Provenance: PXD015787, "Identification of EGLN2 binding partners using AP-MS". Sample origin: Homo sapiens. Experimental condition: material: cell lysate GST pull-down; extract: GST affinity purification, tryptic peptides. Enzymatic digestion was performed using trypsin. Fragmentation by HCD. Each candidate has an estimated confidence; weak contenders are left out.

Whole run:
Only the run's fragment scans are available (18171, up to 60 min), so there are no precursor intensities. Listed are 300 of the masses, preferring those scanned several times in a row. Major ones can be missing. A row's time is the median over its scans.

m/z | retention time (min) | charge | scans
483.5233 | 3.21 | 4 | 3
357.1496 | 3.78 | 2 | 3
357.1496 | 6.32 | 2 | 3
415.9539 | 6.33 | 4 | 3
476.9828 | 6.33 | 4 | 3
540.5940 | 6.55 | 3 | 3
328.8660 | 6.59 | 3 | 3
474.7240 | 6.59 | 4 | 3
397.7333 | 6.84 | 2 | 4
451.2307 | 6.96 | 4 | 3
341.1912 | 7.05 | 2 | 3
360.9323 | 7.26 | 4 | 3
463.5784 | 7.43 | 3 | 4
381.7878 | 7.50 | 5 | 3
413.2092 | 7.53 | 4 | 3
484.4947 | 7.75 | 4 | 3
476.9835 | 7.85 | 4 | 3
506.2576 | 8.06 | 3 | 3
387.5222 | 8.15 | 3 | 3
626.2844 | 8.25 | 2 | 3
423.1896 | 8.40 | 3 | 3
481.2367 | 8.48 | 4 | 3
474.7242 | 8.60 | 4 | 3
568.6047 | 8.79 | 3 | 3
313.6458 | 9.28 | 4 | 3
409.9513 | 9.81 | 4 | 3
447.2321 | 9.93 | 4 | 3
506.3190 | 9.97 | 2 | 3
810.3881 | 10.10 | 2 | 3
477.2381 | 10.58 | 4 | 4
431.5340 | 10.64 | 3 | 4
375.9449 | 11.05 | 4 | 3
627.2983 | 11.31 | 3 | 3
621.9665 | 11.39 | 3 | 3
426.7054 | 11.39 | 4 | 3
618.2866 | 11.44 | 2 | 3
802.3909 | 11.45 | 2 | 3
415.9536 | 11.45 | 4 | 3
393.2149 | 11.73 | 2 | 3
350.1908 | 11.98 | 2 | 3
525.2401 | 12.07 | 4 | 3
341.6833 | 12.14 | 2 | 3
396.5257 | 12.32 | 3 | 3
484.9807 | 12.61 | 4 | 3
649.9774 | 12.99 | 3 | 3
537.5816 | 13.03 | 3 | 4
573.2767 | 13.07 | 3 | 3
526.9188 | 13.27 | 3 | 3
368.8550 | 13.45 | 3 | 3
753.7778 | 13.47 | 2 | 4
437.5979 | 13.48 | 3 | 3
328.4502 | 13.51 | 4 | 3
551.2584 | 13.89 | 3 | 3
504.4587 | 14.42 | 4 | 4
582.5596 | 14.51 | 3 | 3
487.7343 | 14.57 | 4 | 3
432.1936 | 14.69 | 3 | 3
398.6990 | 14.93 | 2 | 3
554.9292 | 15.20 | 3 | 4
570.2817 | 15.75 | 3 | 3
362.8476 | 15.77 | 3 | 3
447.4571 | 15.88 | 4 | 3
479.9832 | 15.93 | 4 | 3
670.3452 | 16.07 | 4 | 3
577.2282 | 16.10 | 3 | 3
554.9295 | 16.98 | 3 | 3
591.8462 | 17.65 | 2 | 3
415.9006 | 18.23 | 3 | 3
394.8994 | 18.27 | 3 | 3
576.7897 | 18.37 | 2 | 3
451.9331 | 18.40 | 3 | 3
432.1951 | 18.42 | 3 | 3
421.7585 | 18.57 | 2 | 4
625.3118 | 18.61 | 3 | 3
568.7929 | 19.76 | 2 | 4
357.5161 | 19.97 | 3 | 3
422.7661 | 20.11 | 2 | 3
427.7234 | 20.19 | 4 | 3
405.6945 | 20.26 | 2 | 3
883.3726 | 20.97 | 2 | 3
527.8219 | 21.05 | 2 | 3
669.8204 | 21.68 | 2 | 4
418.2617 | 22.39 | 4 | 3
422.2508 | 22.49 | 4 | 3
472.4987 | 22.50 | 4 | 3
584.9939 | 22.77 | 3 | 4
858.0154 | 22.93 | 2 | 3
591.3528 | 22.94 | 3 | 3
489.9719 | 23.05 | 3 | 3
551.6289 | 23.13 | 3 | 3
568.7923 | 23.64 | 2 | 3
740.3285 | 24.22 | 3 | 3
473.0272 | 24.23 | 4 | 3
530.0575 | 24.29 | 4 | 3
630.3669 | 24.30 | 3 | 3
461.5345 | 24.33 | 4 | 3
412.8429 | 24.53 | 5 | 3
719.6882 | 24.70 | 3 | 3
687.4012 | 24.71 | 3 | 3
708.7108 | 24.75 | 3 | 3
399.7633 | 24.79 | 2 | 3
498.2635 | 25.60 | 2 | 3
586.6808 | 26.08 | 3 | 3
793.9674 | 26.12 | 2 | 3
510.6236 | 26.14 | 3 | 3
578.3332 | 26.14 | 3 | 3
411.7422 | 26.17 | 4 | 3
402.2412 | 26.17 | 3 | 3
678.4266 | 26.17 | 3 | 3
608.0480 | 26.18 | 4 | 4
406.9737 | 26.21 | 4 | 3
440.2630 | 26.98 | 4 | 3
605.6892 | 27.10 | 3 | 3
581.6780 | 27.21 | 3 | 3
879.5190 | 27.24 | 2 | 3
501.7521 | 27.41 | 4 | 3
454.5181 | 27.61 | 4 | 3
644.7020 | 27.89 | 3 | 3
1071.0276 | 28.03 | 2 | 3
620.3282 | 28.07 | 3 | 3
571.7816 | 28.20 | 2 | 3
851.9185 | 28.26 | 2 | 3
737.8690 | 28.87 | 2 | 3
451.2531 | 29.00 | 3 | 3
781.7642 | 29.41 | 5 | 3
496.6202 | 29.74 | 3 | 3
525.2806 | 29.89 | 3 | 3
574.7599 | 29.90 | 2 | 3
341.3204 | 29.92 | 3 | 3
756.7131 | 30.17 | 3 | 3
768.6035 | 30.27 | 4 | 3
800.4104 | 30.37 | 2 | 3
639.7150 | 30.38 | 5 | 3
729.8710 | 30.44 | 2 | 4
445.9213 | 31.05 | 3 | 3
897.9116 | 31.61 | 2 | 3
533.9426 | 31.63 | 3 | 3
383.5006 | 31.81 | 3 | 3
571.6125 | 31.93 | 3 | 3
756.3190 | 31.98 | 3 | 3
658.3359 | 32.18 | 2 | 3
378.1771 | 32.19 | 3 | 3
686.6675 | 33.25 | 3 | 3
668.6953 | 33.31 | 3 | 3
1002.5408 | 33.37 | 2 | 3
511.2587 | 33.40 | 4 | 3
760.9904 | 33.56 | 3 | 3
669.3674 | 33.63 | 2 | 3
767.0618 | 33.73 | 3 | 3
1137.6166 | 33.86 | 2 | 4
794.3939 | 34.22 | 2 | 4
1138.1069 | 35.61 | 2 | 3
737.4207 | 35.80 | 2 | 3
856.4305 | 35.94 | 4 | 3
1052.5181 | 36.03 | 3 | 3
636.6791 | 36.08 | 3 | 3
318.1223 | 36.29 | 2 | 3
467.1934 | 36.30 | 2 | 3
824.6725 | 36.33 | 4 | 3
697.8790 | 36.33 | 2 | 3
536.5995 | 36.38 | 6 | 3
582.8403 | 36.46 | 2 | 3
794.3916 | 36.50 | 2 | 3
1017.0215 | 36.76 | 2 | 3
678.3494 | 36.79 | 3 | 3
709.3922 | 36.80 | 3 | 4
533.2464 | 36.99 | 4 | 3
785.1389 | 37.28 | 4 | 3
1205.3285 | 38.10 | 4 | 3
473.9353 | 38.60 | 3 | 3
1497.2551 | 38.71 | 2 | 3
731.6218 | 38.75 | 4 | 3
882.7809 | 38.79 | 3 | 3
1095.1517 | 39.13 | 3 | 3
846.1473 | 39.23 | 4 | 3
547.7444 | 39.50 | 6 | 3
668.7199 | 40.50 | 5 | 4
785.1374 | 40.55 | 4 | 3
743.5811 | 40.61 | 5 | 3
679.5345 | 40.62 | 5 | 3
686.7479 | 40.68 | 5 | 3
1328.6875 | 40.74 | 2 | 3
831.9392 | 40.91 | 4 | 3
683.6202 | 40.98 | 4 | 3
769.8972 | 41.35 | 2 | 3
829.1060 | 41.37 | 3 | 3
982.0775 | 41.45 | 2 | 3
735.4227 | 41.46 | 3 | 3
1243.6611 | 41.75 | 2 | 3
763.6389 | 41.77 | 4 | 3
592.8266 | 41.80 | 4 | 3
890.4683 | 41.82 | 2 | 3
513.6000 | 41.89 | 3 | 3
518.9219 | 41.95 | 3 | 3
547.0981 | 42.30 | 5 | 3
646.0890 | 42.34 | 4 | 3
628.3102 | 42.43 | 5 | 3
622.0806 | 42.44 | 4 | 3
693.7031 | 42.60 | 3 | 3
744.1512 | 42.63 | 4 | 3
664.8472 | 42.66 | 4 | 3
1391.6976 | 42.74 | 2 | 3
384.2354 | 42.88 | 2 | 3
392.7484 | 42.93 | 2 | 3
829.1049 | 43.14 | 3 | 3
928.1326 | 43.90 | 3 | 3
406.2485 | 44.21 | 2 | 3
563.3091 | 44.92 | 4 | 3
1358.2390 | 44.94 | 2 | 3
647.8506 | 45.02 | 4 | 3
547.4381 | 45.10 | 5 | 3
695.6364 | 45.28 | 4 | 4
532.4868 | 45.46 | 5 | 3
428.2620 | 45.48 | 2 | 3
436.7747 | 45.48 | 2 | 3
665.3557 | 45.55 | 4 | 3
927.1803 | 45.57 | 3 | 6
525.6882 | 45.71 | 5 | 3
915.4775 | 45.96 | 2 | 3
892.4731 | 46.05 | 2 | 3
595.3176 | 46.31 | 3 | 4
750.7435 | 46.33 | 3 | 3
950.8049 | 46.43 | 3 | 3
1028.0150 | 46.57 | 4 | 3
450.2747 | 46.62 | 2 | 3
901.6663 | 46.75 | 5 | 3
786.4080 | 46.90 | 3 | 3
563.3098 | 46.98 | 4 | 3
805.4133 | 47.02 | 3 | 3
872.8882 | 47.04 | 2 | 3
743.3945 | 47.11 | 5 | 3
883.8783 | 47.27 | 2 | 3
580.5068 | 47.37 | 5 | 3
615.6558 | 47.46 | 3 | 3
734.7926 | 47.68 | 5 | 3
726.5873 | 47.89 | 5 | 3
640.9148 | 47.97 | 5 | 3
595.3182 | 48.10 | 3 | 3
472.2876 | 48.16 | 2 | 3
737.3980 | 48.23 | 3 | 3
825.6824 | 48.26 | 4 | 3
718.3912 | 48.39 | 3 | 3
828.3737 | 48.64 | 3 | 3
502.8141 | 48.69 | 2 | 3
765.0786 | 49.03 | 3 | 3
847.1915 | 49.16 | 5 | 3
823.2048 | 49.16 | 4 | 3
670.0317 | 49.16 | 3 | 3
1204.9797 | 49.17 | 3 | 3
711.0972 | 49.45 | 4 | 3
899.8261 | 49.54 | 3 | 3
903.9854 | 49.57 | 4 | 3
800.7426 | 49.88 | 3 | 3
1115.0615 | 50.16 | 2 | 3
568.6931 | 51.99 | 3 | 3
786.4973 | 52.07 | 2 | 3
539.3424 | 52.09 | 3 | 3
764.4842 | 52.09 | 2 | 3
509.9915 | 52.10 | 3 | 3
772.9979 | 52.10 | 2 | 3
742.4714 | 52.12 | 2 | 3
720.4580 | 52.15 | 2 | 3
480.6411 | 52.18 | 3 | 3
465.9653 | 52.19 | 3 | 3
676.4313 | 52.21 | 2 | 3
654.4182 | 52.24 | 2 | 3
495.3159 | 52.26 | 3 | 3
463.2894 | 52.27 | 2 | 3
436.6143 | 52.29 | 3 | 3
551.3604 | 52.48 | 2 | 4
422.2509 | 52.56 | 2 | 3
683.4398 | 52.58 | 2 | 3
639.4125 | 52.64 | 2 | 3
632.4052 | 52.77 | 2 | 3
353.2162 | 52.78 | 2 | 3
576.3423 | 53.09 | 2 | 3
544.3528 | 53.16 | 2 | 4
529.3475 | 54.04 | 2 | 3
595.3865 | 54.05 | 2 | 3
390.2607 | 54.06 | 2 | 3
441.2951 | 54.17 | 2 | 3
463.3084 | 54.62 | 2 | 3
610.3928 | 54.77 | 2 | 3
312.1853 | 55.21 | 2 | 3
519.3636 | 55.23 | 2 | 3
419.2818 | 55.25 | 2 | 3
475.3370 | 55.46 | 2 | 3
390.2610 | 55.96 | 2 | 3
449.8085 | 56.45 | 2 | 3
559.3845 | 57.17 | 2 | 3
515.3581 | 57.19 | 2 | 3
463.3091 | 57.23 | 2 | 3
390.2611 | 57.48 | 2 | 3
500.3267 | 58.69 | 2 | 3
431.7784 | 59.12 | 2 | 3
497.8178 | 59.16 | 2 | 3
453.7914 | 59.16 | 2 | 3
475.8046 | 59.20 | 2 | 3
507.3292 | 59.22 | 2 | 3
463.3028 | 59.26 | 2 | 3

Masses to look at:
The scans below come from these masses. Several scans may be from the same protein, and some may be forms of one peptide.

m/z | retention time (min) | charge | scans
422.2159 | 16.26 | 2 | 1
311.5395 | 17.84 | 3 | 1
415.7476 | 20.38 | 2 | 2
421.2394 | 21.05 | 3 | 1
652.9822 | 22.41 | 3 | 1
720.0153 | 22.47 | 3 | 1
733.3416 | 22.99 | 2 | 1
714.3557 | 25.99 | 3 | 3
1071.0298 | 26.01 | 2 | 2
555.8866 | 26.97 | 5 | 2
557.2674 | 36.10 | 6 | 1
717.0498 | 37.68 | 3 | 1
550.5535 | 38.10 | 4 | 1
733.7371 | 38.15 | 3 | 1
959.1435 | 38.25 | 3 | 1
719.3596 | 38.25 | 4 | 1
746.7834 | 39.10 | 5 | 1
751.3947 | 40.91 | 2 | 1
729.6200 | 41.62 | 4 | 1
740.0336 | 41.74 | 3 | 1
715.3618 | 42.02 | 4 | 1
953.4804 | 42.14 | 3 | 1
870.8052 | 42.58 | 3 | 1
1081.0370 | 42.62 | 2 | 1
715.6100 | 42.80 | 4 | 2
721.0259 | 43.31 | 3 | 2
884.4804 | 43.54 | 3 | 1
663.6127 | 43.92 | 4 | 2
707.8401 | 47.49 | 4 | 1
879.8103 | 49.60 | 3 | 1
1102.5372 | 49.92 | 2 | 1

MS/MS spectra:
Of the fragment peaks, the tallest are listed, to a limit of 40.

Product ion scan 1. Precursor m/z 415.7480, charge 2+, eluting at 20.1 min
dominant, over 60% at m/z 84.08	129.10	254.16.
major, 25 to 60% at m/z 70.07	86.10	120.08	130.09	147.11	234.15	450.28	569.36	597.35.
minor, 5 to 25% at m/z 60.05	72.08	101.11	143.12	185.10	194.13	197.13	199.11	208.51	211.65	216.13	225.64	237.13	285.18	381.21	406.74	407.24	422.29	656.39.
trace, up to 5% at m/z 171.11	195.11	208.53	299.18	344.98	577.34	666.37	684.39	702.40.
Annotation: 147.11 (y1 +K); 234.15 (y2 +S); 381.21 (y3 +F); 577.34 (y5 +PV); 254.16 (b2 +PR); 450.28 (b4 +PV); 225.64 (b4++); 597.35 (b5 +F); 299.18 (b5++); 684.39 (b6 +S); 129.10 (y1-H2O); 130.09 (y1-NH3); 216.13 (y2-H2O); 237.13 (b2-NH3); 666.37 (b6-H2O); 422.29 (a4); 569.36 (a5); 656.39 (a6); 406.74 (p-H2O++); 407.24 (p-NH3++); 197.13 (int PV); 60.05 (immonium S); 70.07 (immonium P); 72.08 (immonium V); 84.08 (immonium K-NH3); 101.11 (immonium K); 120.08 (immonium F)
Proposed peptides:
1) PRPVFSK, 0.90
From: Glutathione S-transferase Mu 1 (GSTM1, P09488)

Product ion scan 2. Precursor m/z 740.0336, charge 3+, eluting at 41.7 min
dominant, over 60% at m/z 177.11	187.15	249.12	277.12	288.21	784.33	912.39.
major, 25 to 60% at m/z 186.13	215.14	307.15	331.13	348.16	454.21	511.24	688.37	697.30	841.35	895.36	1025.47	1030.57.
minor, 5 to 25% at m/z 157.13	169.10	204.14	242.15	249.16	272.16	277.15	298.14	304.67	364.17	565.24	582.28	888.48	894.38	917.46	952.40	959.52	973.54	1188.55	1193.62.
Annotation: 307.15 (y2 +C[Carbamidomethyl]K); 454.21 (y3 +F); 582.28 (y4 +Q); 697.30 (y5 +D); 784.33 (y6 +S); 912.39 (y7 +Q); 1025.47 (y8 +L); 1188.55 (y9 +Y); 277.12 (b2 +FE); 348.16 (b3 +A); 888.48 (b7); 959.52 (b8 +A); 1030.57 (b9 +A); 1193.62 (b10 +Y); 565.24 (y4-NH3); 894.38 (y7-H2O); 895.36 (y7-NH3); 249.12 (a2); 242.15 (int LQ); 277.15 (int YL); 331.13 (int QSD)
Proposed peptides:
1) FEALEK[Carbamidomethyl]IAAYLQSDQFC[Carbamidomethyl]K, 0.55
2) FEALE[Carbamidomethyl]KIAAYLQSDQFC[Carbamidomethyl]K, 0.20
From: Glutathione S-transferase Mu 3 (GSTM3, P21266), if the peptide is right

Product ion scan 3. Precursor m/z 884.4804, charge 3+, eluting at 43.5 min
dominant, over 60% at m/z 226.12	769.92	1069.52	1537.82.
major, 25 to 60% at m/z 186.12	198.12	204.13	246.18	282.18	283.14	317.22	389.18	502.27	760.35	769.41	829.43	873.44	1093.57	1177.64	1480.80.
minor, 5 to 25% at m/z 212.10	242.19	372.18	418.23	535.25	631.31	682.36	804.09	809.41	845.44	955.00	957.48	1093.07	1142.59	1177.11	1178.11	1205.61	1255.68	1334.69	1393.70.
Annotation: 204.13 (y2 +GK); 317.22 (y3 +L); 682.36 (y6 +SMF); 829.43 (y7 +F); 957.48 (y8 +Q); 1142.59 (y9 +K[Carbamidomethyl]); 1255.68 (y10 +L); 1537.82 (y13 +PGQ); 769.41 (y13++); 955.00 (y16++ +EEL); 1093.07 (y18++ +YL); 1205.61 (y20++ +PQ); 804.09 (y20+++); 242.19 (b2 +LK); 186.12 (y2-H2O); 283.14 (int PGQ); 372.18 (int LEE); 389.18 (int PQY); 502.27 (int PQYL); 631.31 (int PQYLE); 760.35 (int PQYLEE); 769.92 (y13++ 13C); 1093.57 (y18++ 13C)
Proposed peptides:
1) LKPQYLEELPGQLK[Carbamidomethyl]QFSMFLGK, 0.90
From: Glutathione S-transferase Mu 3 (GSTM3, P21266)

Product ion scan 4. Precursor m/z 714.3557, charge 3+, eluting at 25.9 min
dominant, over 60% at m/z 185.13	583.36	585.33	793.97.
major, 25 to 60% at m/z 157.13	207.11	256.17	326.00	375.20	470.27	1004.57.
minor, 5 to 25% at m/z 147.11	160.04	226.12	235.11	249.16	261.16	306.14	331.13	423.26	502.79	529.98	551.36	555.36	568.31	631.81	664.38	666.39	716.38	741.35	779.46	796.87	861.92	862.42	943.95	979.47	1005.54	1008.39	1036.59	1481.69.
Annotation: 147.11 (y1 +K); 261.16 (y2 +N); 375.20 (y3 +N); 585.33 (y5 +PI); 716.38 (y6 +M); 1481.69 (y12); 741.35 (y12++); 861.92 (y14++ +LQ); 185.13 (b2 +IA); 256.17 (b3 +A); 470.27 (y4-H2O); 568.31 (y5-NH3); 631.81 (y10-NH3++); 796.87 (y13-NH3++); 157.13 (a2); 306.14 (int AAY); 331.13 (int QSD); 862.42 (y14++ 13C)
Proposed peptides:
1) IAAYLQSDQFC[Carbamidomethyl]KMPINNK, 0.99
From: Glutathione S-transferase Mu 3 (GSTM3, P21266)

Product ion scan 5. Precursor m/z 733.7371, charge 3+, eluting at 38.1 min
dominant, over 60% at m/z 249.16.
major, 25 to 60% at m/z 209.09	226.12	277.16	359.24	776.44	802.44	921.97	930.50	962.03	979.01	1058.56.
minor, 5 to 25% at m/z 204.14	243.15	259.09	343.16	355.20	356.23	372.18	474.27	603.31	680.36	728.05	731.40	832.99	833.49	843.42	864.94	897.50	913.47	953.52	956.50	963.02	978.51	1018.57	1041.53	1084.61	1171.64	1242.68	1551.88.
Annotation: 204.14 (y2 +GK); 680.36 (y6); 843.42 (y7 +Y); 956.50 (y8 +L); 1084.61 (y9 +K); 1551.88 (y13); 776.44 (y13++); 832.99 (y14++ +L); 897.50 (y15++ +E); 962.03 (y16++ +E); 1018.57 (y17++ +L); 277.16 (b2 +YL); 953.52 (y16-NH3++); 249.16 (a2); 259.09 (int EE); 355.20 (int PEK); 372.18 (int LEE); 833.49 (y14++ 13C)
Proposed peptides:
1) YLEELPEKLKLYSEFLGK, 0.99
From: Glutathione S-transferase Mu 1 (GSTM1, P09488) (or a close relative)

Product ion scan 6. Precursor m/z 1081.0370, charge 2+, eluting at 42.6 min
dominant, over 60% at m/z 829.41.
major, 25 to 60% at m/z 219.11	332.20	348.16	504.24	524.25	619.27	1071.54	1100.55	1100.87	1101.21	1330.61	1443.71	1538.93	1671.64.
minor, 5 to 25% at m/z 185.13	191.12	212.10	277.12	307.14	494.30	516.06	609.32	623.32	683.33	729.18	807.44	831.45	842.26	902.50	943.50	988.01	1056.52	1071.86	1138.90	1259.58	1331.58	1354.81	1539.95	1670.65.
Annotation: 307.14 (y2 +C[Carbamidomethyl]K); 1259.58 (y10); 1330.61 (y11 +A); 1443.71 (y12 +I); 277.12 (b2 +FE); 348.16 (b3 +A); 902.50 (b8)
Proposed peptides:
1) FEALEKIAAYLQSDQFC[Carbamidomethyl]K, 0.90
From: Glutathione S-transferase Mu 3 (GSTM3, P21266)

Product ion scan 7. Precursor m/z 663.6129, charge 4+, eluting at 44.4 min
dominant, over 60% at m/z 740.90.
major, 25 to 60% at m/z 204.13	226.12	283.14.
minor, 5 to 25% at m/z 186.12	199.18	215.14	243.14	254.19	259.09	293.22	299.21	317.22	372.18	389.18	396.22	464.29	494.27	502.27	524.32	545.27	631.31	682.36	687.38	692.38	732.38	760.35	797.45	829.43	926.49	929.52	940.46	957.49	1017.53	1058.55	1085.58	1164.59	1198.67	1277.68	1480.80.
Annotation: 204.13 (y2 +GK); 317.22 (y3 +L); 464.29 (y4 +F); 682.36 (y6 +SM); 829.43 (y7 +F); 957.49 (y8 +Q); 1085.58 (y9 +K); 1198.67 (y10 +L); 692.38 (y12++ +GQ); 1480.80 (y13 +P); 740.90 (y13++); 494.27 (y13+++); 797.45 (y14++ +L); 926.49 (y16++ +EE); 299.21 (b2 +[Carbamidomethyl]-LK); 524.32 (b4 +PQ); 687.38 (b5 +Y); 929.52 (b7 +LE); 1058.55 (b8 +E); 186.12 (y2-H2O); 940.46 (y8-NH3); 732.38 (y13-NH3++); 215.14 (int LE-CO); 226.12 (int PQ); 243.14 (int LE); 259.09 (int EE); 283.14 (int PGQ); 372.18 (int LEE); 389.18 (int PQY); 396.22 (int LPGQ); 502.27 (int PQYL); 631.31 (int PQYLE)
Proposed peptides:
1) [Carbamidomethyl]-LKPQYLEELPGQLKQFSMFLGK, 0.45
2) LK[Carbamidomethyl]PQYLEELPGQLKQFSMFLGK, 0.30
From: Glutathione S-transferase Mu 3 (GSTM3, P21266), if the peptide is right

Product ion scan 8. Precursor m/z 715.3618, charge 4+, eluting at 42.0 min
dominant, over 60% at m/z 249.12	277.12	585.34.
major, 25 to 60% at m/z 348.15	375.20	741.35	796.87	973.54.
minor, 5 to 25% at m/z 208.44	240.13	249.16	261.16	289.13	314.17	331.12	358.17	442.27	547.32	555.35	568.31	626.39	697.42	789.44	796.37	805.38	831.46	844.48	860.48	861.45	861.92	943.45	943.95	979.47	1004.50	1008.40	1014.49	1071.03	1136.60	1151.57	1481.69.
Compared with scan 6, the neutral mass is about 697.36 Da heavier. Recurring here: that scan's b2 and b3. Shifted by that mass: scan 6's y2 to 1004.50 (y8 here).
Annotation: 261.16 (y2 +NK); 375.20 (y3 +N); 585.34 (y5 +PI); 844.48 (y7 +KM); 1004.50 (y8 +C[Carbamidomethyl]); 1151.57 (y9 +F); 1481.69 (y12 +SDQ); 741.35 (y12++); 805.38 (y13++ +Q); 861.92 (y14++ +L); 943.45 (y15++ +Y); 1014.49 (y17++ +AA); 1071.03 (y18++ +I); 861.45 (y22+++); 277.12 (b2 +FE); 348.15 (b3 +A); 831.46 (b7); 973.54 (b9 +AA); 1136.60 (b10 +Y); 358.17 (y3-NH3); 568.31 (y5-NH3); 796.37 (y13-H2O++); 796.87 (y13-NH3++); 249.12 (a2); 289.13 (int C[Carbamidomethyl]K); 314.17 (int EAL); 331.12 (int QSD); 442.27 (int ALEK); 943.95 (y15++ 13C)
Proposed peptides:
1) FEALEKIAAYLQSDQFC[Carbamidomethyl]KMPINNK, 0.99
From: Glutathione S-transferase Mu 3 (GSTM3, P21266)

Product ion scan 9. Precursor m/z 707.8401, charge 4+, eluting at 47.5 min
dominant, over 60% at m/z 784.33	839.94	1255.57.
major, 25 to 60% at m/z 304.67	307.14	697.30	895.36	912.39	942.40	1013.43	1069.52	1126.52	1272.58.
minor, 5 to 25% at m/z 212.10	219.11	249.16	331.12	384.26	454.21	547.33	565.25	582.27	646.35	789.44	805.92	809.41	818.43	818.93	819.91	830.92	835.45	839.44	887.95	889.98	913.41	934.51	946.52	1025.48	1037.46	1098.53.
Annotation: 307.14 (y2 +C[Carbamidomethyl]K); 454.21 (y3 +F); 582.27 (y4 +Q); 697.30 (y5 +D); 784.33 (y6 +S); 912.39 (y7 +Q); 1025.48 (y8 +L); 219.11 (b2 +AF); 942.40 (b7); 1013.43 (b8 +A); 1126.52 (b9 +L); 1255.57 (b10 +E); 819.91 (b14++); 565.25 (y4-NH3); 895.36 (y7-NH3); 331.12 (int QSD); 384.26 (int KIAA)
Proposed peptides:
1) AFMC[Carbamidomethyl]RFEALEKIAAYLQSDQFC[Carbamidomethyl]K picked at isotope +2, 0.99
From: Glutathione S-transferase Mu 3 (GSTM3, P21266)

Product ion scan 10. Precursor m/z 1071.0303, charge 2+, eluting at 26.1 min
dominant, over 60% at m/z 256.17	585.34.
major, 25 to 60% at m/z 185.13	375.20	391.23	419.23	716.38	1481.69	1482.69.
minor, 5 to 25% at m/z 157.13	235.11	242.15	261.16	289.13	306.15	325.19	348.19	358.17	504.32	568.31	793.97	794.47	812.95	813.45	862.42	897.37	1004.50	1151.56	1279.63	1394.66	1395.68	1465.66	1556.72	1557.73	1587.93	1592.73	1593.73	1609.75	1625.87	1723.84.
The same neutral mass as scan 4, in a different charge state and at about the same time. Shared peaks include that scan's b2, b3, y2, y3, y5, y6 and y12.
Annotation: 261.16 (y2 +NK); 375.20 (y3 +N); 585.34 (y5 +PI); 716.38 (y6 +M); 1004.50 (y8 +C[Carbamidomethyl]K); 1151.56 (y9 +F); 1279.63 (y10 +Q); 1394.66 (y11 +D); 1481.69 (y12 +S); 1609.75 (y13 +Q); 185.13 (b2 +IA); 256.17 (b3 +A); 419.23 (b4 +Y); 862.42 (b8); 1556.72 (b13); 358.17 (y3-NH3); 568.31 (y5-NH3); 1592.73 (y13-NH3); 157.13 (a2); 391.23 (a4); 235.11 (int AY); 242.15 (int LQ); 289.13 (int C[Carbamidomethyl]K); 306.15 (int AAY); 325.19 (int PIN); 348.19 (int AYL); 1482.69 (y12 13C); 1557.73 (b13 13C); 1593.73 (y13-NH3 13C)
Proposed peptides:
1) IAAYLQSDQFC[Carbamidomethyl]KMPINNK, 0.99
From: Glutathione S-transferase Mu 3 (GSTM3, P21266)

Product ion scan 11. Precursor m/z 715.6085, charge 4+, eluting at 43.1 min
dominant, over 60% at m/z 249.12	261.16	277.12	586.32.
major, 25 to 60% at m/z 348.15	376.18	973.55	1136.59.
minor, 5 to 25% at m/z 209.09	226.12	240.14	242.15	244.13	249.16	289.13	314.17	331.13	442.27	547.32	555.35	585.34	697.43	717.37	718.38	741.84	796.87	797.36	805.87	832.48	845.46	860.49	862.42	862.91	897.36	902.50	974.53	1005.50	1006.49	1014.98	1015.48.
Against scan 8, the neutral mass is about 0.99 Da heavier. Shared peaks include that scan's b2, b3, b9, b10 and y2. Moved by the same mass, divided by the ion's charge: scan 8's y3 to 376.18, y5 to 586.32, y7 to 845.46, y8 to 1005.50, y12++ to 741.84.
Annotation: 261.16 (y2 +NK); 376.18 (y3 +N[Deamidated]); 586.32 (y5 +PI); 717.37 (y6 +M); 845.46 (y7 +K); 1005.50 (y8 +C[Carbamidomethyl]); 741.84 (y12++); 805.87 (y13++ +Q); 862.42 (y14++ +L); 1014.98 (y17++ +AAY); 277.12 (b2 +FE); 348.15 (b3 +A); 718.38 (b6 +LEK); 902.50 (b8 +IA); 973.55 (b9 +A); 1136.59 (b10 +Y); 244.13 (y2-NH3); 796.87 (y13-H2O++); 797.36 (y13-NH3++); 249.12 (a2); 242.15 (int LQ); 289.13 (int C[Carbamidomethyl]K); 314.17 (int EAL); 331.13 (int QSD); 442.27 (int ALEK); 1015.48 (y17++ 13C)
Proposed peptides:
1) FEALEKIAAYLQSDQFC[Carbamidomethyl]KMPIN[Deamidated]NK, 0.95
From: Glutathione S-transferase Mu 3 (GSTM3, P21266)

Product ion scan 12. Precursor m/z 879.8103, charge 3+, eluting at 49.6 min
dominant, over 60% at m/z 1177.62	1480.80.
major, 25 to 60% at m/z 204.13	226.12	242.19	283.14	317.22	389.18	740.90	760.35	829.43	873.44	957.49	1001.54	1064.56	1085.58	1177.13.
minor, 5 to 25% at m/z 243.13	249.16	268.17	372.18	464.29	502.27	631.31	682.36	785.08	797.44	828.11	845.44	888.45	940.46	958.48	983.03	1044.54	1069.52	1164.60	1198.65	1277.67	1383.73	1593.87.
Compared with scan 3, this peptide measures about 14.01 Da lighter. Shared peaks include scan 3's y2, y3, y6, y7 and y8.
Annotation: 204.13 (y2 +GK); 317.22 (y3 +L); 464.29 (y4 +F); 682.36 (y6 +SM); 829.43 (y7 +F); 957.49 (y8 +Q); 1085.58 (y9 +K); 1198.65 (y10 +L); 1383.73 (y12 +GQ); 1480.80 (y13 +P); 740.90 (y13++); 1593.87 (y14 +L); 797.44 (y14++); 983.03 (y17++ +LEE); 1064.56 (y18++ +Y); 1177.13 (y20++ +PQ); 785.08 (y20+++); 1044.54 (b8); 940.46 (y8-NH3); 268.17 (b2-NH3); 226.12 (int PQ); 242.19 (int LK); 243.13 (int LE); 283.14 (int PGQ); 372.18 (int LEE); 389.18 (int PQY); 502.27 (int PQYL); 631.31 (int PQYLE); 760.35 (int PQYLEE); 1177.62 (y20++ 13C)
Proposed peptides:
1) LK[Carbamyl]PQYLEELPGQLKQFSMFLGK, 0.65
2) [Carbamyl]-LKPQYLEELPGQLKQFSMFLGK, 0.20
From: Glutathione S-transferase Mu 3 (GSTM3, P21266)

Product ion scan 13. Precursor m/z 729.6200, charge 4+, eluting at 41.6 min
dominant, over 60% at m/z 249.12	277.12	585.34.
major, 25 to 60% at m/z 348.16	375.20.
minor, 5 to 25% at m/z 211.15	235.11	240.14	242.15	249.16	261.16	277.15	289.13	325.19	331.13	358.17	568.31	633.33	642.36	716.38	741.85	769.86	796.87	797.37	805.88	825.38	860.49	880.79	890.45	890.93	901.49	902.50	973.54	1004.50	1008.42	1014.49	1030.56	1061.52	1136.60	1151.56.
Relative to scan 8, this peptide measures about 57.03 Da heavier. Shared peaks include scan 8's b2, b3, b9, b10, y2, y3 and y5. Shifted by that mass, divided by the ion's charge: scan 8's y7 to 901.49, y8 to 1061.52, y12++ to 769.86.
Annotation: 261.16 (y2 +NK); 375.20 (y3 +N); 585.34 (y5 +PI); 716.38 (y6 +M); 901.49 (y7 +K[Carbamidomethyl]); 1061.52 (y8 +C[Carbamidomethyl]); 769.86 (y12++); 277.12 (b2 +FE); 348.16 (b3 +A); 902.50 (b8); 973.54 (b9 +A); 1136.60 (b10 +Y); 358.17 (y3-NH3); 568.31 (y5-NH3); 825.38 (y13-NH3++); 249.12 (a2); 211.15 (int PI); 235.11 (int AY); 242.15 (int LQ); 249.16 (int YL-CO); 277.15 (int YL); 325.19 (int PIN); 331.13 (int QSD)
Proposed peptides:
1) FEALEKIAAYLQSDQFC[Carbamidomethyl]K[Carbamidomethyl]MPINNK, 0.70
2) FEALEKIAAYLQSD[Carbamidomethyl]QFC[Carbamidomethyl]KMPINNK, 0.05
From: Glutathione S-transferase Mu 3 (GSTM3, P21266), if the peptide is right

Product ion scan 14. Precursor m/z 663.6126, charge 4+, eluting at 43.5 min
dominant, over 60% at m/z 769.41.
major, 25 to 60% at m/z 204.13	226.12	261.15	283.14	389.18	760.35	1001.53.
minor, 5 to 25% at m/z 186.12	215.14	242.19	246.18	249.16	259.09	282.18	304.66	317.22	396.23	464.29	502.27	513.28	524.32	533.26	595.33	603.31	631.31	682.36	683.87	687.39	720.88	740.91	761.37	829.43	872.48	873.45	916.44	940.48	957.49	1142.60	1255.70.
The same neutral mass as scan 3, in a different charge state and at about the same time. Recurring here: scan 3's y2, y3, y6, y7, y8, y9, y10 and y13++.
Annotation: 204.13 (y2 +GK); 317.22 (y3 +L); 464.29 (y4 +F); 595.33 (y5 +M); 682.36 (y6 +S); 829.43 (y7 +F); 957.49 (y8 +Q); 1142.60 (y9 +K[Carbamidomethyl]); 1255.70 (y10 +L); 720.88 (y12++ +GQ); 769.41 (y13++ +P); 513.28 (y13+++); 242.19 (b2 +LK); 872.48 (b7); 1001.53 (b8 +E); 186.12 (y2-H2O); 940.48 (y8-NH3); 683.87 (y11-NH3++); 226.12 (int PQ); 259.09 (int EE); 283.14 (int PGQ); 389.18 (int PQY); 396.23 (int LPGQ); 502.27 (int PQYL); 631.31 (int PQYLE); 760.35 (int PQYLEE)
Proposed peptides:
1) LKPQYLEELPGQLK[Carbamidomethyl]QFSMFLGK, 0.90
From: Glutathione S-transferase Mu 3 (GSTM3, P21266)

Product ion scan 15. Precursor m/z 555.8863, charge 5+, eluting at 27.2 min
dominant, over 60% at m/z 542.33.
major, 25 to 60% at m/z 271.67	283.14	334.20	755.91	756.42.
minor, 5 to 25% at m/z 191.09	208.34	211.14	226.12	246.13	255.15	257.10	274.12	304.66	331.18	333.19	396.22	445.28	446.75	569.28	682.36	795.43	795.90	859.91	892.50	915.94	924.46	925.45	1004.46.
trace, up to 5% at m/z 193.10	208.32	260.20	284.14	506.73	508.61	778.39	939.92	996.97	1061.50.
Annotation: 260.20 (y2 +LK); 445.28 (y4 +GQ); 542.33 (y5 +P); 271.67 (y5++); 274.12 (b2 +LC[Carbamidomethyl]); 246.13 (a2); 283.14 (int PGQ); 396.22 (int LPGQ)
Proposed peptides:
1) LC[Carbamidomethyl]YSSDHEKLKPQYLEELPGQLK, 0.60
From: Glutathione S-transferase Mu 3 (GSTM3, P21266), if the peptide is right

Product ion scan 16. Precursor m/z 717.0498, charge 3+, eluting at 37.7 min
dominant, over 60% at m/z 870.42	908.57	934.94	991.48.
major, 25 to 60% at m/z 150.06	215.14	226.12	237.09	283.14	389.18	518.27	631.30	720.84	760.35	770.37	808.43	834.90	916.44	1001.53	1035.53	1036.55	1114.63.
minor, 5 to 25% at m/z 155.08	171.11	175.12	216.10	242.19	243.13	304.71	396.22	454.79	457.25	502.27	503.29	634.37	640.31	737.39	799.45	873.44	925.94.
Relative to scan 3, the neutral mass is about 502.29 Da lighter. Shared peaks include that scan's b2. Shifted by that mass, divided by the ion's charge: that scan's y9 to 640.31 (y5 here), y13 to 1035.53 (y9 here), y13++ to 518.27 (y9++ here).
Annotation: 150.06 (y1 +M); 237.09 (y2 +S); 640.31 (y5 +KQF); 1035.53 (y9); 518.27 (y9++); 242.19 (b2 +LK); 1001.53 (b8); 1114.63 (b9 +L)
Proposed peptides:
1) LKPQYLEELPGQLKQFSM, 0.90
From: Glutathione S-transferase Mu 3 (GSTM3, P21266)

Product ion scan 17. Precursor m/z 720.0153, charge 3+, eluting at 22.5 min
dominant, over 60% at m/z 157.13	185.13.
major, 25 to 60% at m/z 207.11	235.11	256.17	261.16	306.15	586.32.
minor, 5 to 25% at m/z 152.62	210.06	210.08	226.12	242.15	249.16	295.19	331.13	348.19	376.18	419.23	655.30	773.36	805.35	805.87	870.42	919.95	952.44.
Against scan 10, this peptide measures about 16.98 Da heavier. Recurring here: scan 10's b2, b3, b4 and y2.
Annotation: 261.16 (y2 +NK); 376.18 (y3 +N[Deamidated]); 586.32 (y5 +PI); 870.42 (y14++); 185.13 (b2 +IA); 256.17 (b3 +A); 419.23 (b4 +Y); 157.13 (a2); 207.11 (int AY-CO); 235.11 (int AY); 242.15 (int LQ); 306.15 (int AAY); 331.13 (int QSD); 348.19 (int AYL)
Proposed peptides:
1) IAAYLQSDQFC[Carbamidomethyl]KM[Oxidation]PIN[Deamidated]NK, 0.85
2) IAAYLQSDQFC[Carbamidomethyl]KM[Oxidation]PINN[Deamidated]K, 0.05
From: Glutathione S-transferase Mu 3 (GSTM3, P21266)

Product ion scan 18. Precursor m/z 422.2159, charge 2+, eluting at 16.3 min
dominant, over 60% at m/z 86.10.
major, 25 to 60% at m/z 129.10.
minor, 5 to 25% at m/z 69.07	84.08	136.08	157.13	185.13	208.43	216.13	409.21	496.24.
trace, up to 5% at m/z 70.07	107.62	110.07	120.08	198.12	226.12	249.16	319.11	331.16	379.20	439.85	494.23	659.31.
Annotation: 496.24 (y4); 659.31 (y5 +Y); 185.13 (b2 +LA); 129.10 (y1-H2O); 157.13 (a2); 84.08 (immonium K-NH3); 86.10 (immonium L/I); 136.08 (immonium Y)
Proposed peptides:
1) LAYYADK, 0.80
From: Pleckstrin homology-like domain family B member 3 (PHLDB3, Q6NSJ2), if the peptide is right

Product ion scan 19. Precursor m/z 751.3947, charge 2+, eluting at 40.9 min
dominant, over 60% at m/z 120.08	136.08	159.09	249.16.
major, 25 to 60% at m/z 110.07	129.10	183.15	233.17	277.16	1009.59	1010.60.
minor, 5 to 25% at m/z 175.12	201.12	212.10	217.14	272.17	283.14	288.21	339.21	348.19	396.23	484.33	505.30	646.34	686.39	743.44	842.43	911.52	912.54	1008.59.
Annotation: none made
Proposed peptides: none found

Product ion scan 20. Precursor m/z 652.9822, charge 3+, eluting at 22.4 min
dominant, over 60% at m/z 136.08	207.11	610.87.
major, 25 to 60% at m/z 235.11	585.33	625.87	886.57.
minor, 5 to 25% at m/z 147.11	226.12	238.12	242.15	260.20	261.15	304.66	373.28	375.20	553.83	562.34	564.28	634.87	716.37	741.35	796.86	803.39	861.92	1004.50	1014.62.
Relative to scan 4, the neutral mass is about 184.12 Da lighter. Recurring here: that scan's y1, y2, y3, y5, y6, y12++ and y14++.
Annotation: 147.11 (y1 +K); 261.15 (y2 +N); 375.20 (y3 +N); 585.33 (y5 +PI); 716.37 (y6 +M); 1004.50 (y8 +C[Carbamidomethyl]K); 741.35 (y12++); 861.92 (y14++ +LQ); 235.11 (b2 +AY); 796.86 (y13-NH3++); 207.11 (a2); 242.15 (int LQ); 136.08 (immonium Y)
Proposed peptides:
1) AYLQSDQFC[Carbamidomethyl]KMPINNK, 0.99
From: Glutathione S-transferase Mu 3 (GSTM3, P21266)

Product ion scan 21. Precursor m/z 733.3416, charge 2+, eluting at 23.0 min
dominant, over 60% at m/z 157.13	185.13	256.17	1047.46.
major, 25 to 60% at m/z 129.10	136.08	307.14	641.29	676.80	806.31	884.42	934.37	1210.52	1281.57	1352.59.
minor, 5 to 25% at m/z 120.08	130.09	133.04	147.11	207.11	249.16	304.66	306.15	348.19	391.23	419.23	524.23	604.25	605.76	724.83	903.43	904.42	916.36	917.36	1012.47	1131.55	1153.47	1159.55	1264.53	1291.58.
Relative to scan 4, the neutral mass is about 675.38 Da lighter. Recurring here: scan 4's b2, b3 and y1. Moved by the same mass, divided by the ion's charge: scan 4's y12 to 806.31 (y6 here), y14++ to 524.23 (y8++ here).
Annotation: 147.11 (y1 +K); 307.14 (y2 +C[Carbamidomethyl]); 806.31 (y6); 934.37 (y7 +Q); 1047.46 (y8 +L); 524.23 (y8++); 1210.52 (y9 +Y); 605.76 (y9++); 1281.57 (y10 +A); 641.29 (y10++); 1352.59 (y11 +A); 676.80 (y11++); 185.13 (b2 +IA); 256.17 (b3 +A); 419.23 (b4 +Y); 884.42 (b8); 1012.47 (b9 +Q); 1159.55 (b10 +F); 129.10 (y1-H2O); 130.09 (y1-NH3); 916.36 (y7-H2O); 1264.53 (y10-NH3); 157.13 (a2); 391.23 (a4); 1131.55 (a10); 724.83 (p-NH3++); 306.15 (int AAY); 348.19 (int AYL); 120.08 (immonium F); 133.04 (immonium C(cam)); 136.08 (immonium Y); 917.36 (y7-H2O 13C)
Proposed peptides:
1) IAAYLQSDQFC[Carbamidomethyl]K, carrying a sodium ion in place of a proton (+21.982 Da) at an undetermined site, 0.90
From: Glutathione S-transferase Mu 3 (GSTM3, P21266)

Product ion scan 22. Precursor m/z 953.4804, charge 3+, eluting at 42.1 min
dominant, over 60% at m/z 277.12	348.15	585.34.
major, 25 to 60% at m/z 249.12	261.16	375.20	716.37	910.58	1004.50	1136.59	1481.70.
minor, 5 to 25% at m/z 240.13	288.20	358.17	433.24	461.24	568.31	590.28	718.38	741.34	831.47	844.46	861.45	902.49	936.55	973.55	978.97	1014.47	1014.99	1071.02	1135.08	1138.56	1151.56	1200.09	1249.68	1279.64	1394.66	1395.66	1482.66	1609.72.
The same neutral mass as scan 8, in a different charge state and at about the same time. Recurring here: that scan's y5, y7, y8, y9, y12, y12++, y17++ and y18++.
Annotation: 261.16 (y2 +NK); 375.20 (y3 +N); 585.34 (y5 +PI); 716.37 (y6 +M); 844.46 (y7 +K); 1004.50 (y8 +C[Carbamidomethyl]); 1151.56 (y9 +F); 1279.64 (y10 +Q); 1394.66 (y11 +D); 1481.70 (y12 +S); 741.34 (y12++); 1609.72 (y13 +Q); 978.97 (y16++ +AYL); 1014.47 (y17++ +A); 1071.02 (y18++ +I); 1135.08 (y19++ +K); 277.12 (b2 +FE); 348.15 (b3 +A); 461.24 (b4 +L); 590.28 (b5 +E); 718.38 (b6 +K); 831.47 (b7 +I); 902.49 (b8 +A); 973.55 (b9 +A); 1136.59 (b10 +Y); 1249.68 (b11 +L); 358.17 (y3-NH3); 568.31 (y5-NH3); 249.12 (a2); 433.24 (a4)
Proposed peptides:
1) FEALEKIAAYLQSDQFC[Carbamidomethyl]KMPINNK, 0.99
From: Glutathione S-transferase Mu 3 (GSTM3, P21266)

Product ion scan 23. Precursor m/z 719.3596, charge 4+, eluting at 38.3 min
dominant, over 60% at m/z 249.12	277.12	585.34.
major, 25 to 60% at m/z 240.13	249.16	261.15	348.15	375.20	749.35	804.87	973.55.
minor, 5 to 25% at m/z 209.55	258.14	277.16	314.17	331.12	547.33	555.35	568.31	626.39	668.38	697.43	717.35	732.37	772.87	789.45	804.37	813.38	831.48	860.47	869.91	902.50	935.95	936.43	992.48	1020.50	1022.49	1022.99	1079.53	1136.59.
Compared with scan 22, the neutral mass is about 15.99 Da heavier. Shared peaks include scan 22's b3, b7, b8, b9, b10, y2, y3 and y5. Shifted by that mass, divided by the ion's charge: that scan's y6 to 732.37, y7 to 860.47, y8 to 1020.50, y12++ to 749.35, y17++ to 1022.49.
Annotation: 261.15 (y2 +NK); 375.20 (y3 +N); 585.34 (y5 +PI); 732.37 (y6 +M[Oxidation]); 860.47 (y7 +K); 1020.50 (y8 +C[Carbamidomethyl]); 749.35 (y12++); 813.38 (y13++ +Q); 869.91 (y14++ +L); 1022.49 (y17++ +AAY); 277.12 (b2 +FE); 348.15 (b3 +A); 831.48 (b7); 902.50 (b8 +A); 973.55 (b9 +A); 1136.59 (b10 +Y); 568.31 (y5-NH3); 668.38 (y6-CH4SO); 717.35 (y12-CH4SO++); 804.37 (y13-H2O++); 804.87 (y13-NH3++); 249.12 (a2); 240.13 (int EK-H2O); 249.16 (int YL-CO); 258.14 (int EK); 277.16 (int YL); 314.17 (int EAL); 331.12 (int QSD); 1022.99 (y17++ 13C)
Proposed peptides:
1) FEALEKIAAYLQSDQFC[Carbamidomethyl]KM[Oxidation]PINNK, 0.99
From: Glutathione S-transferase Mu 3 (GSTM3, P21266)

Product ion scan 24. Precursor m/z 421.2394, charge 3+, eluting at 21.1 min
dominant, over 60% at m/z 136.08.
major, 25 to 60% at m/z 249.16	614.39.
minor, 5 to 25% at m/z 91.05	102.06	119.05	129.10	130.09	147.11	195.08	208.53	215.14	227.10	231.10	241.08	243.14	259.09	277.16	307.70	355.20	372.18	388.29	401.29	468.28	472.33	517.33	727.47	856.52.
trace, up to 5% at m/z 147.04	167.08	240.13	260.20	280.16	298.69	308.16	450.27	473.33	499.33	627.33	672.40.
Compared with scan 5, this peptide measures about 937.49 Da lighter. Recurring here: that scan's b2. Moved by the same mass, divided by the ion's charge: that scan's y9 to 147.11 (y1 here), y13 to 614.39 (y5 here), y13++ to 307.70 (y5++ here).
Annotation: 147.11 (y1 +K); 260.20 (y2 +L); 388.29 (y3 +K); 517.33 (y4 +E); 614.39 (y5 +P); 307.70 (y5++); 727.47 (y6 +L); 856.52 (y7 +E); 277.16 (b2 +YL); 129.10 (y1-H2O); 130.09 (y1-NH3); 499.33 (y4-H2O); 298.69 (y5-H2O++); 249.16 (a2); 215.14 (int LE-CO); 227.10 (int PE); 231.10 (int EE-CO); 241.08 (int EE-H2O); 243.14 (int LE); 259.09 (int EE); 355.20 (int PEK); 372.18 (int LEE); 468.28 (int LPEK); 102.06 (immonium E); 136.08 (immonium Y)
Proposed peptides:
1) YLEELPEKLK, 0.99
From: Glutathione S-transferase Mu 1 (GSTM1, P09488) (or a close relative)

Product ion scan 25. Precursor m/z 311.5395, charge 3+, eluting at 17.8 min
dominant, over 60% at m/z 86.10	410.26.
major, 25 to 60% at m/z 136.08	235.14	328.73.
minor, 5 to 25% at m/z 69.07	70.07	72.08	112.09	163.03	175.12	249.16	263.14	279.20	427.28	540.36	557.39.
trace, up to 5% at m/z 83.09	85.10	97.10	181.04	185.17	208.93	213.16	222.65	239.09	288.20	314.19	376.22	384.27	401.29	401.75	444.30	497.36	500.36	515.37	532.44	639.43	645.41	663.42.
Annotation: 175.12 (y1 +R); 444.30 (y3 +LR); 222.65 (y3++); 557.39 (y4 +L); 279.20 (y4++); 328.73 (y5++ +V); 410.26 (y6++ +Y); 376.22 (b3 +IYV); 314.19 (y2-NH3); 427.28 (y3-NH3); 540.36 (y4-NH3); 639.43 (y5-NH3); 401.75 (y6-NH3++); 249.16 (a2); 185.17 (int VL-CO); 213.16 (int VL); 235.14 (int YV-CO); 263.14 (int YV); 72.08 (immonium V); 86.10 (immonium L/I); 112.09 (immonium R-NH3); 136.08 (immonium Y)
Proposed peptides:
1) IYVLLRR, 0.99
From: Enhancer of rudimentary homolog (ERH, P84090)

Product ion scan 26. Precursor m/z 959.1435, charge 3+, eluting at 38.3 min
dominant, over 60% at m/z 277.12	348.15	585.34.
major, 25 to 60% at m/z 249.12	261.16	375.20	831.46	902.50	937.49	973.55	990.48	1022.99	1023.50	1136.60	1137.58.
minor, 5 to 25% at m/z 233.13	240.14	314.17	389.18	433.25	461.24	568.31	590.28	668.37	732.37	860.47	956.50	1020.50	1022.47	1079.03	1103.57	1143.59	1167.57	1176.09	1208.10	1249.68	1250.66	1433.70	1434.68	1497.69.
Annotation: 261.16 (y2 +NK); 375.20 (y3 +N); 585.34 (y5 +PI); 732.37 (y6 +M[Oxidation]); 860.47 (y7 +K); 1020.50 (y8 +C[Carbamidomethyl]); 1167.57 (y9 +F); 1497.69 (y12 +SDQ); 1022.47 (y17++); 1079.03 (y18++ +I); 277.12 (b2 +FE); 348.15 (b3 +A); 461.24 (b4 +L); 590.28 (b5 +E); 831.46 (b7 +KI); 902.50 (b8 +A); 973.55 (b9 +A); 1136.60 (b10 +Y); 1249.68 (b11 +L); 568.31 (y5-NH3); 668.37 (y6-CH4SO); 1103.57 (y9-CH4SO); 990.48 (y17-CH4SO++); 956.50 (b9-NH3); 249.12 (a2); 433.25 (a4); 314.17 (int EAL)
Proposed peptides:
1) FEALEKIAAYLQSDQFC[Carbamidomethyl]KM[Oxidation]PINNK picked at isotope +1, 0.98
From: Glutathione S-transferase Mu 3 (GSTM3, P21266)

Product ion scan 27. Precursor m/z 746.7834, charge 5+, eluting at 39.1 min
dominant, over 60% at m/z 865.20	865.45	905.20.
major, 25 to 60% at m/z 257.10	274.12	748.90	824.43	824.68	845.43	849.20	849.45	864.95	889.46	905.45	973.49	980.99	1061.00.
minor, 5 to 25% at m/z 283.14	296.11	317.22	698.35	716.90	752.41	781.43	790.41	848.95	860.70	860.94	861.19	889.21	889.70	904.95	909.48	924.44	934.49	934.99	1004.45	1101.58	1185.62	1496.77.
Annotation: 317.22 (y3 +LGK); 698.35 (y6 +SM[Oxidation]F); 845.43 (y7 +F); 973.49 (y8 +Q); 1101.58 (y9 +K); 748.90 (y13++); 934.49 (y16++ +EEL); 790.41 (y20+++); 274.12 (b2 +LC[Carbamidomethyl]); 1061.00 (b17++); 781.43 (y7-CH4SO); 909.48 (y8-CH4SO); 716.90 (y13-CH4SO++); 283.14 (int PGQ); 934.99 (y16++ 13C)
Proposed peptides:
1) LC[Carbamidomethyl]YSSDHEKLKPQYLEELPGQLKQFSM[Oxidation]FLGK, 0.90
From: Glutathione S-transferase Mu 3 (GSTM3, P21266)

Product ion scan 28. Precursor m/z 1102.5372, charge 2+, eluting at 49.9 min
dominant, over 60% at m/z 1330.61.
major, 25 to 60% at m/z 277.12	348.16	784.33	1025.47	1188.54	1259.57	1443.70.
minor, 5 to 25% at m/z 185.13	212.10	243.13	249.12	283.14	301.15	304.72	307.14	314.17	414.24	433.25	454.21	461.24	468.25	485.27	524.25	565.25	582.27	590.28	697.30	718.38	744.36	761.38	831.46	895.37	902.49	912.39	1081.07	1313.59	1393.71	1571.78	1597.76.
Against scan 6, this peptide measures about 43.00 Da heavier. Recurring here: scan 6's b2, b3, y2, y10, y11 and y12.
Annotation: 307.14 (y2 +C[Carbamidomethyl]K); 454.21 (y3 +F); 582.27 (y4 +Q); 697.30 (y5 +D); 784.33 (y6 +S); 912.39 (y7 +Q); 1025.47 (y8 +L); 1188.54 (y9 +Y); 1259.57 (y10 +A); 1330.61 (y11 +A); 1443.70 (y12 +I); 277.12 (b2 +FE); 348.16 (b3 +A); 461.24 (b4 +L); 590.28 (b5 +E); 761.38 (b6 +K[Carbamyl]); 565.25 (y4-NH3); 895.37 (y7-NH3); 1313.59 (y11-NH3); 1597.76 (y13-NH3); 744.36 (b6-NH3); 249.12 (a2); 433.25 (a4); 185.13 (int AL); 243.13 (int LE); 283.14 (int EK[Carbamyl]-H2O); 301.15 (int EK[Carbamyl]); 314.17 (int EAL); 414.24 (int LEK[Carbamyl]); 485.27 (int ALEK[Carbamyl])
Proposed peptides:
1) FEALEK[Carbamyl]IAAYLQSDQFC[Carbamidomethyl]K, 0.90
From: Glutathione S-transferase Mu 3 (GSTM3, P21266)

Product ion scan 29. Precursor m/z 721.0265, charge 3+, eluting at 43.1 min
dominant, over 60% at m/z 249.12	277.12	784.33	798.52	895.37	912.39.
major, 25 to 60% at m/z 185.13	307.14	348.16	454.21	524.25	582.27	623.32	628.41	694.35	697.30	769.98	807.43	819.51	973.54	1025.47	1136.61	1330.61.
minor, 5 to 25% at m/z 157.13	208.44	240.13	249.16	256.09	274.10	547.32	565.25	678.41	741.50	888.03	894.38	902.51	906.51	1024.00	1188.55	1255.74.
The same neutral mass as scan 6, at another charge and at about the same time. Recurring here: scan 6's b2, b3, b8, y2 and y11.
Annotation: 307.14 (y2 +C[Carbamidomethyl]K); 454.21 (y3 +F); 582.27 (y4 +Q); 697.30 (y5 +D); 784.33 (y6 +S); 912.39 (y7 +Q); 1025.47 (y8 +L); 1188.55 (y9 +Y); 1330.61 (y11 +AA); 277.12 (b2 +FE); 348.16 (b3 +A); 902.51 (b8); 973.54 (b9 +A); 1136.61 (b10 +Y); 565.25 (y4-NH3); 894.38 (y7-H2O); 895.37 (y7-NH3); 249.12 (a2); 157.13 (int AL-CO); 185.13 (int AL)
Proposed peptides:
1) FEALEKIAAYLQSDQFC[Carbamidomethyl]K, 0.99
From: Glutathione S-transferase Mu 3 (GSTM3, P21266)

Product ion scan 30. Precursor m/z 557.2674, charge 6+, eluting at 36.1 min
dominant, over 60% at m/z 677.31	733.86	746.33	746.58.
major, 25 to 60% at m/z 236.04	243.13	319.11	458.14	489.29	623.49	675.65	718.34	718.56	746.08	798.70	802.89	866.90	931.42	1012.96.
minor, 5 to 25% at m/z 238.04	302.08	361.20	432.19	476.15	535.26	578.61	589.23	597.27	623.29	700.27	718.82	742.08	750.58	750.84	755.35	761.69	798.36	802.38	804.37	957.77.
Annotation: none made
Proposed peptides: unidentified

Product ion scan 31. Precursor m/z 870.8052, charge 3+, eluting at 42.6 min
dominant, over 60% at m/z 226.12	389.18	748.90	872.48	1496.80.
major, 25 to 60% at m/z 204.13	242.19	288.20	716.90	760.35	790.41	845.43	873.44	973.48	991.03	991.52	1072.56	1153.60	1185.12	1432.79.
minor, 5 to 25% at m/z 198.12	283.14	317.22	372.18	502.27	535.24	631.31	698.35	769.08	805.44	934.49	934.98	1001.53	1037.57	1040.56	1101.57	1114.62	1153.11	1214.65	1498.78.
Compared with scan 3, this peptide measures about 41.03 Da lighter. Shared peaks include that scan's b2, y2 and y3. Shifted by that mass, divided by the ion's charge: scan 3's y9 to 1101.57, y10 to 1214.65, y13 to 1496.80, y13++ to 748.90, y16++ to 934.49.
Annotation: 204.13 (y2 +GK); 317.22 (y3 +L); 698.35 (y6 +SM[Oxidation]F); 845.43 (y7 +F); 973.48 (y8 +Q); 1101.57 (y9 +K); 1214.65 (y10 +L); 1496.80 (y13 +PGQ); 748.90 (y13++); 805.44 (y14++ +L); 934.49 (y16++ +EE); 991.03 (y17++ +L); 1072.56 (y18++ +Y); 1185.12 (y20++ +PQ); 790.41 (y20+++); 242.19 (b2 +LK); 872.48 (b7); 1001.53 (b8 +E); 1114.62 (b9 +L); 1037.57 (y9-CH4SO); 1432.79 (y13-CH4SO); 716.90 (y13-CH4SO++); 1040.56 (y18-CH4SO++); 1153.11 (y20-CH4SO++); 198.12 (int PQ-CO); 226.12 (int PQ); 283.14 (int PGQ); 372.18 (int LEE); 389.18 (int PQY); 502.27 (int PQYL); 535.24 (int YLEE); 631.31 (int PQYLE); 760.35 (int PQYLEE); 1153.60 (y20-CH4SO++ 13C)
Proposed peptides:
1) LKPQYLEELPGQLKQFSM[Oxidation]FLGK, 0.99
From: Glutathione S-transferase Mu 3 (GSTM3, P21266)

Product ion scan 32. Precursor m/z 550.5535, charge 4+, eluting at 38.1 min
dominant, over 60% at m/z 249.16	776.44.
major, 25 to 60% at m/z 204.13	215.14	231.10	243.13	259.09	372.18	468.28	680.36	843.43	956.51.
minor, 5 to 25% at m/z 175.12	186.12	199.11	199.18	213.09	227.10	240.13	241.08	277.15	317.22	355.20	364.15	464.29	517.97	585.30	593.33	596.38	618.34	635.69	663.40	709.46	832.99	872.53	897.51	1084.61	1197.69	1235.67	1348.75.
The same neutral mass as scan 5, at another charge and at about the same time. Shared peaks include scan 5's y2, y6, y7, y8, y9, y13++, y14++ and y15++.
Annotation: 204.13 (y2 +GK); 317.22 (y3 +L); 464.29 (y4 +F); 593.33 (y5 +E); 680.36 (y6 +S); 843.43 (y7 +Y); 956.51 (y8 +L); 1084.61 (y9 +K); 1197.69 (y10 +L); 663.40 (y11++ +K); 776.44 (y13++ +PE); 517.97 (y13+++); 832.99 (y14++ +L); 897.51 (y15++ +E); 277.15 (b2 +YL); 186.12 (y2-H2O); 249.16 (a2); 199.11 (int PE-CO); 215.14 (int LE-CO); 227.10 (int PE); 231.10 (int EE-CO); 241.08 (int EE-H2O); 243.13 (int LE); 259.09 (int EE); 355.20 (int PEK); 364.15 (int SEF); 372.18 (int LEE); 468.28 (int LPEK); 596.38 (int PEKLK); 709.46 (int PEKLKL)
Proposed peptides:
1) YLEELPEKLKLYSEFLGK, 0.99
From: Glutathione S-transferase Mu 1 (GSTM1, P09488) (or a close relative)

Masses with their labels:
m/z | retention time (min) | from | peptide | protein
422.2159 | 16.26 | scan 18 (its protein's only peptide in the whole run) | LAYYADK (uncertain) | PHLDB3, if the peptide is right (rests on one peptide)
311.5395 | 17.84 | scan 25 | IYVLLRR | ERH
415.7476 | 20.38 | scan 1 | PRPVFSK | GSTM1
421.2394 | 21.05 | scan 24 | YLEELPEKLK | GSTM1 (or a close relative)
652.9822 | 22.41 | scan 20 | AYLQSDQFC[Carbamidomethyl]KMPINNK | GSTM3
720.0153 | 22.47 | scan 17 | IAAYLQSDQFC[Carbamidomethyl]KM[Oxidation]PIN[Deamidated]NK (site uncertain) | GSTM3
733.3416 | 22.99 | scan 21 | IAAYLQSDQFC[Carbamidomethyl]K with a sodium ion in place of a proton (+21.982 Da); the site is not settled | GSTM3
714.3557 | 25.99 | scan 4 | IAAYLQSDQFC[Carbamidomethyl]KMPINNK | GSTM3
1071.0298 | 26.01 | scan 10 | IAAYLQSDQFC[Carbamidomethyl]KMPINNK | GSTM3
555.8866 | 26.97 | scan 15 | LC[Carbamidomethyl]YSSDHEKLKPQYLEELPGQLK (uncertain) | GSTM3, if the peptide is right
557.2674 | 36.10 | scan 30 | unassigned | -
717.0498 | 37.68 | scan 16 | LKPQYLEELPGQLKQFSM | GSTM3
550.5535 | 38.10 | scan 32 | YLEELPEKLKLYSEFLGK | GSTM1 (or a close relative)
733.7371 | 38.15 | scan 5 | YLEELPEKLKLYSEFLGK | GSTM1 (or a close relative)
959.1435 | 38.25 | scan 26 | FEALEKIAAYLQSDQFC[Carbamidomethyl]KM[Oxidation]PINNK picked at isotope +1 | GSTM3
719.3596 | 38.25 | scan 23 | FEALEKIAAYLQSDQFC[Carbamidomethyl]KM[Oxidation]PINNK | GSTM3
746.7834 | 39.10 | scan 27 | LC[Carbamidomethyl]YSSDHEKLKPQYLEELPGQLKQFSM[Oxidation]FLGK | GSTM3
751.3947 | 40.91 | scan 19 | unassigned | -
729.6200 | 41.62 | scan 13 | FEALEKIAAYLQSDQFC[Carbamidomethyl]K[Carbamidomethyl]MPINNK (uncertain) | GSTM3, if the peptide is right
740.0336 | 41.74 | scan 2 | FEALEK[Carbamidomethyl]IAAYLQSDQFC[Carbamidomethyl]K (uncertain) | GSTM3, if the peptide is right
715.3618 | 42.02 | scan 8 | FEALEKIAAYLQSDQFC[Carbamidomethyl]KMPINNK | GSTM3
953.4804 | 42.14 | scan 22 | FEALEKIAAYLQSDQFC[Carbamidomethyl]KMPINNK | GSTM3
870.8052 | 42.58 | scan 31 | LKPQYLEELPGQLKQFSM[Oxidation]FLGK | GSTM3
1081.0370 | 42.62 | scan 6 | FEALEKIAAYLQSDQFC[Carbamidomethyl]K | GSTM3
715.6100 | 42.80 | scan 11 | FEALEKIAAYLQSDQFC[Carbamidomethyl]KMPIN[Deamidated]NK | GSTM3
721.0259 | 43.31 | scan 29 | FEALEKIAAYLQSDQFC[Carbamidomethyl]K | GSTM3
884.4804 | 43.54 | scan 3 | LKPQYLEELPGQLK[Carbamidomethyl]QFSMFLGK | GSTM3
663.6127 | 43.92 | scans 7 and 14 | LKPQYLEELPGQLK[Carbamidomethyl]QFSMFLGK | GSTM3
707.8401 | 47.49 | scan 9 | AFMC[Carbamidomethyl]RFEALEKIAAYLQSDQFC[Carbamidomethyl]K picked at isotope +2 | GSTM3
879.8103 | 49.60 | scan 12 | LK[Carbamyl]PQYLEELPGQLKQFSMFLGK (site uncertain) | GSTM3
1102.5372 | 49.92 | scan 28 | FEALEK[Carbamyl]IAAYLQSDQFC[Carbamidomethyl]K | GSTM3

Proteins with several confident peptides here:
- Scans 1, 5, 24 and 32: 3 peptides of Glutathione S-transferase Mu 1 (GSTM1, P09488). These scans cover residues 127-144 and 205-211 of its 218 residues. 2 of the peptides could also come from a close relative.
- Scans 3, 4, 6, 8, 9, 10, 11, 12, 14, 16, 17, 20, 21, 22, 23, 26, 27, 28, 29 and 31: 9 peptides of Glutathione S-transferase Mu 3 (GSTM3, P21266). These scans cover residues 118-148 and 187-215 of its 225 residues. Scans 2, 7, 13 and 15 may belong here too.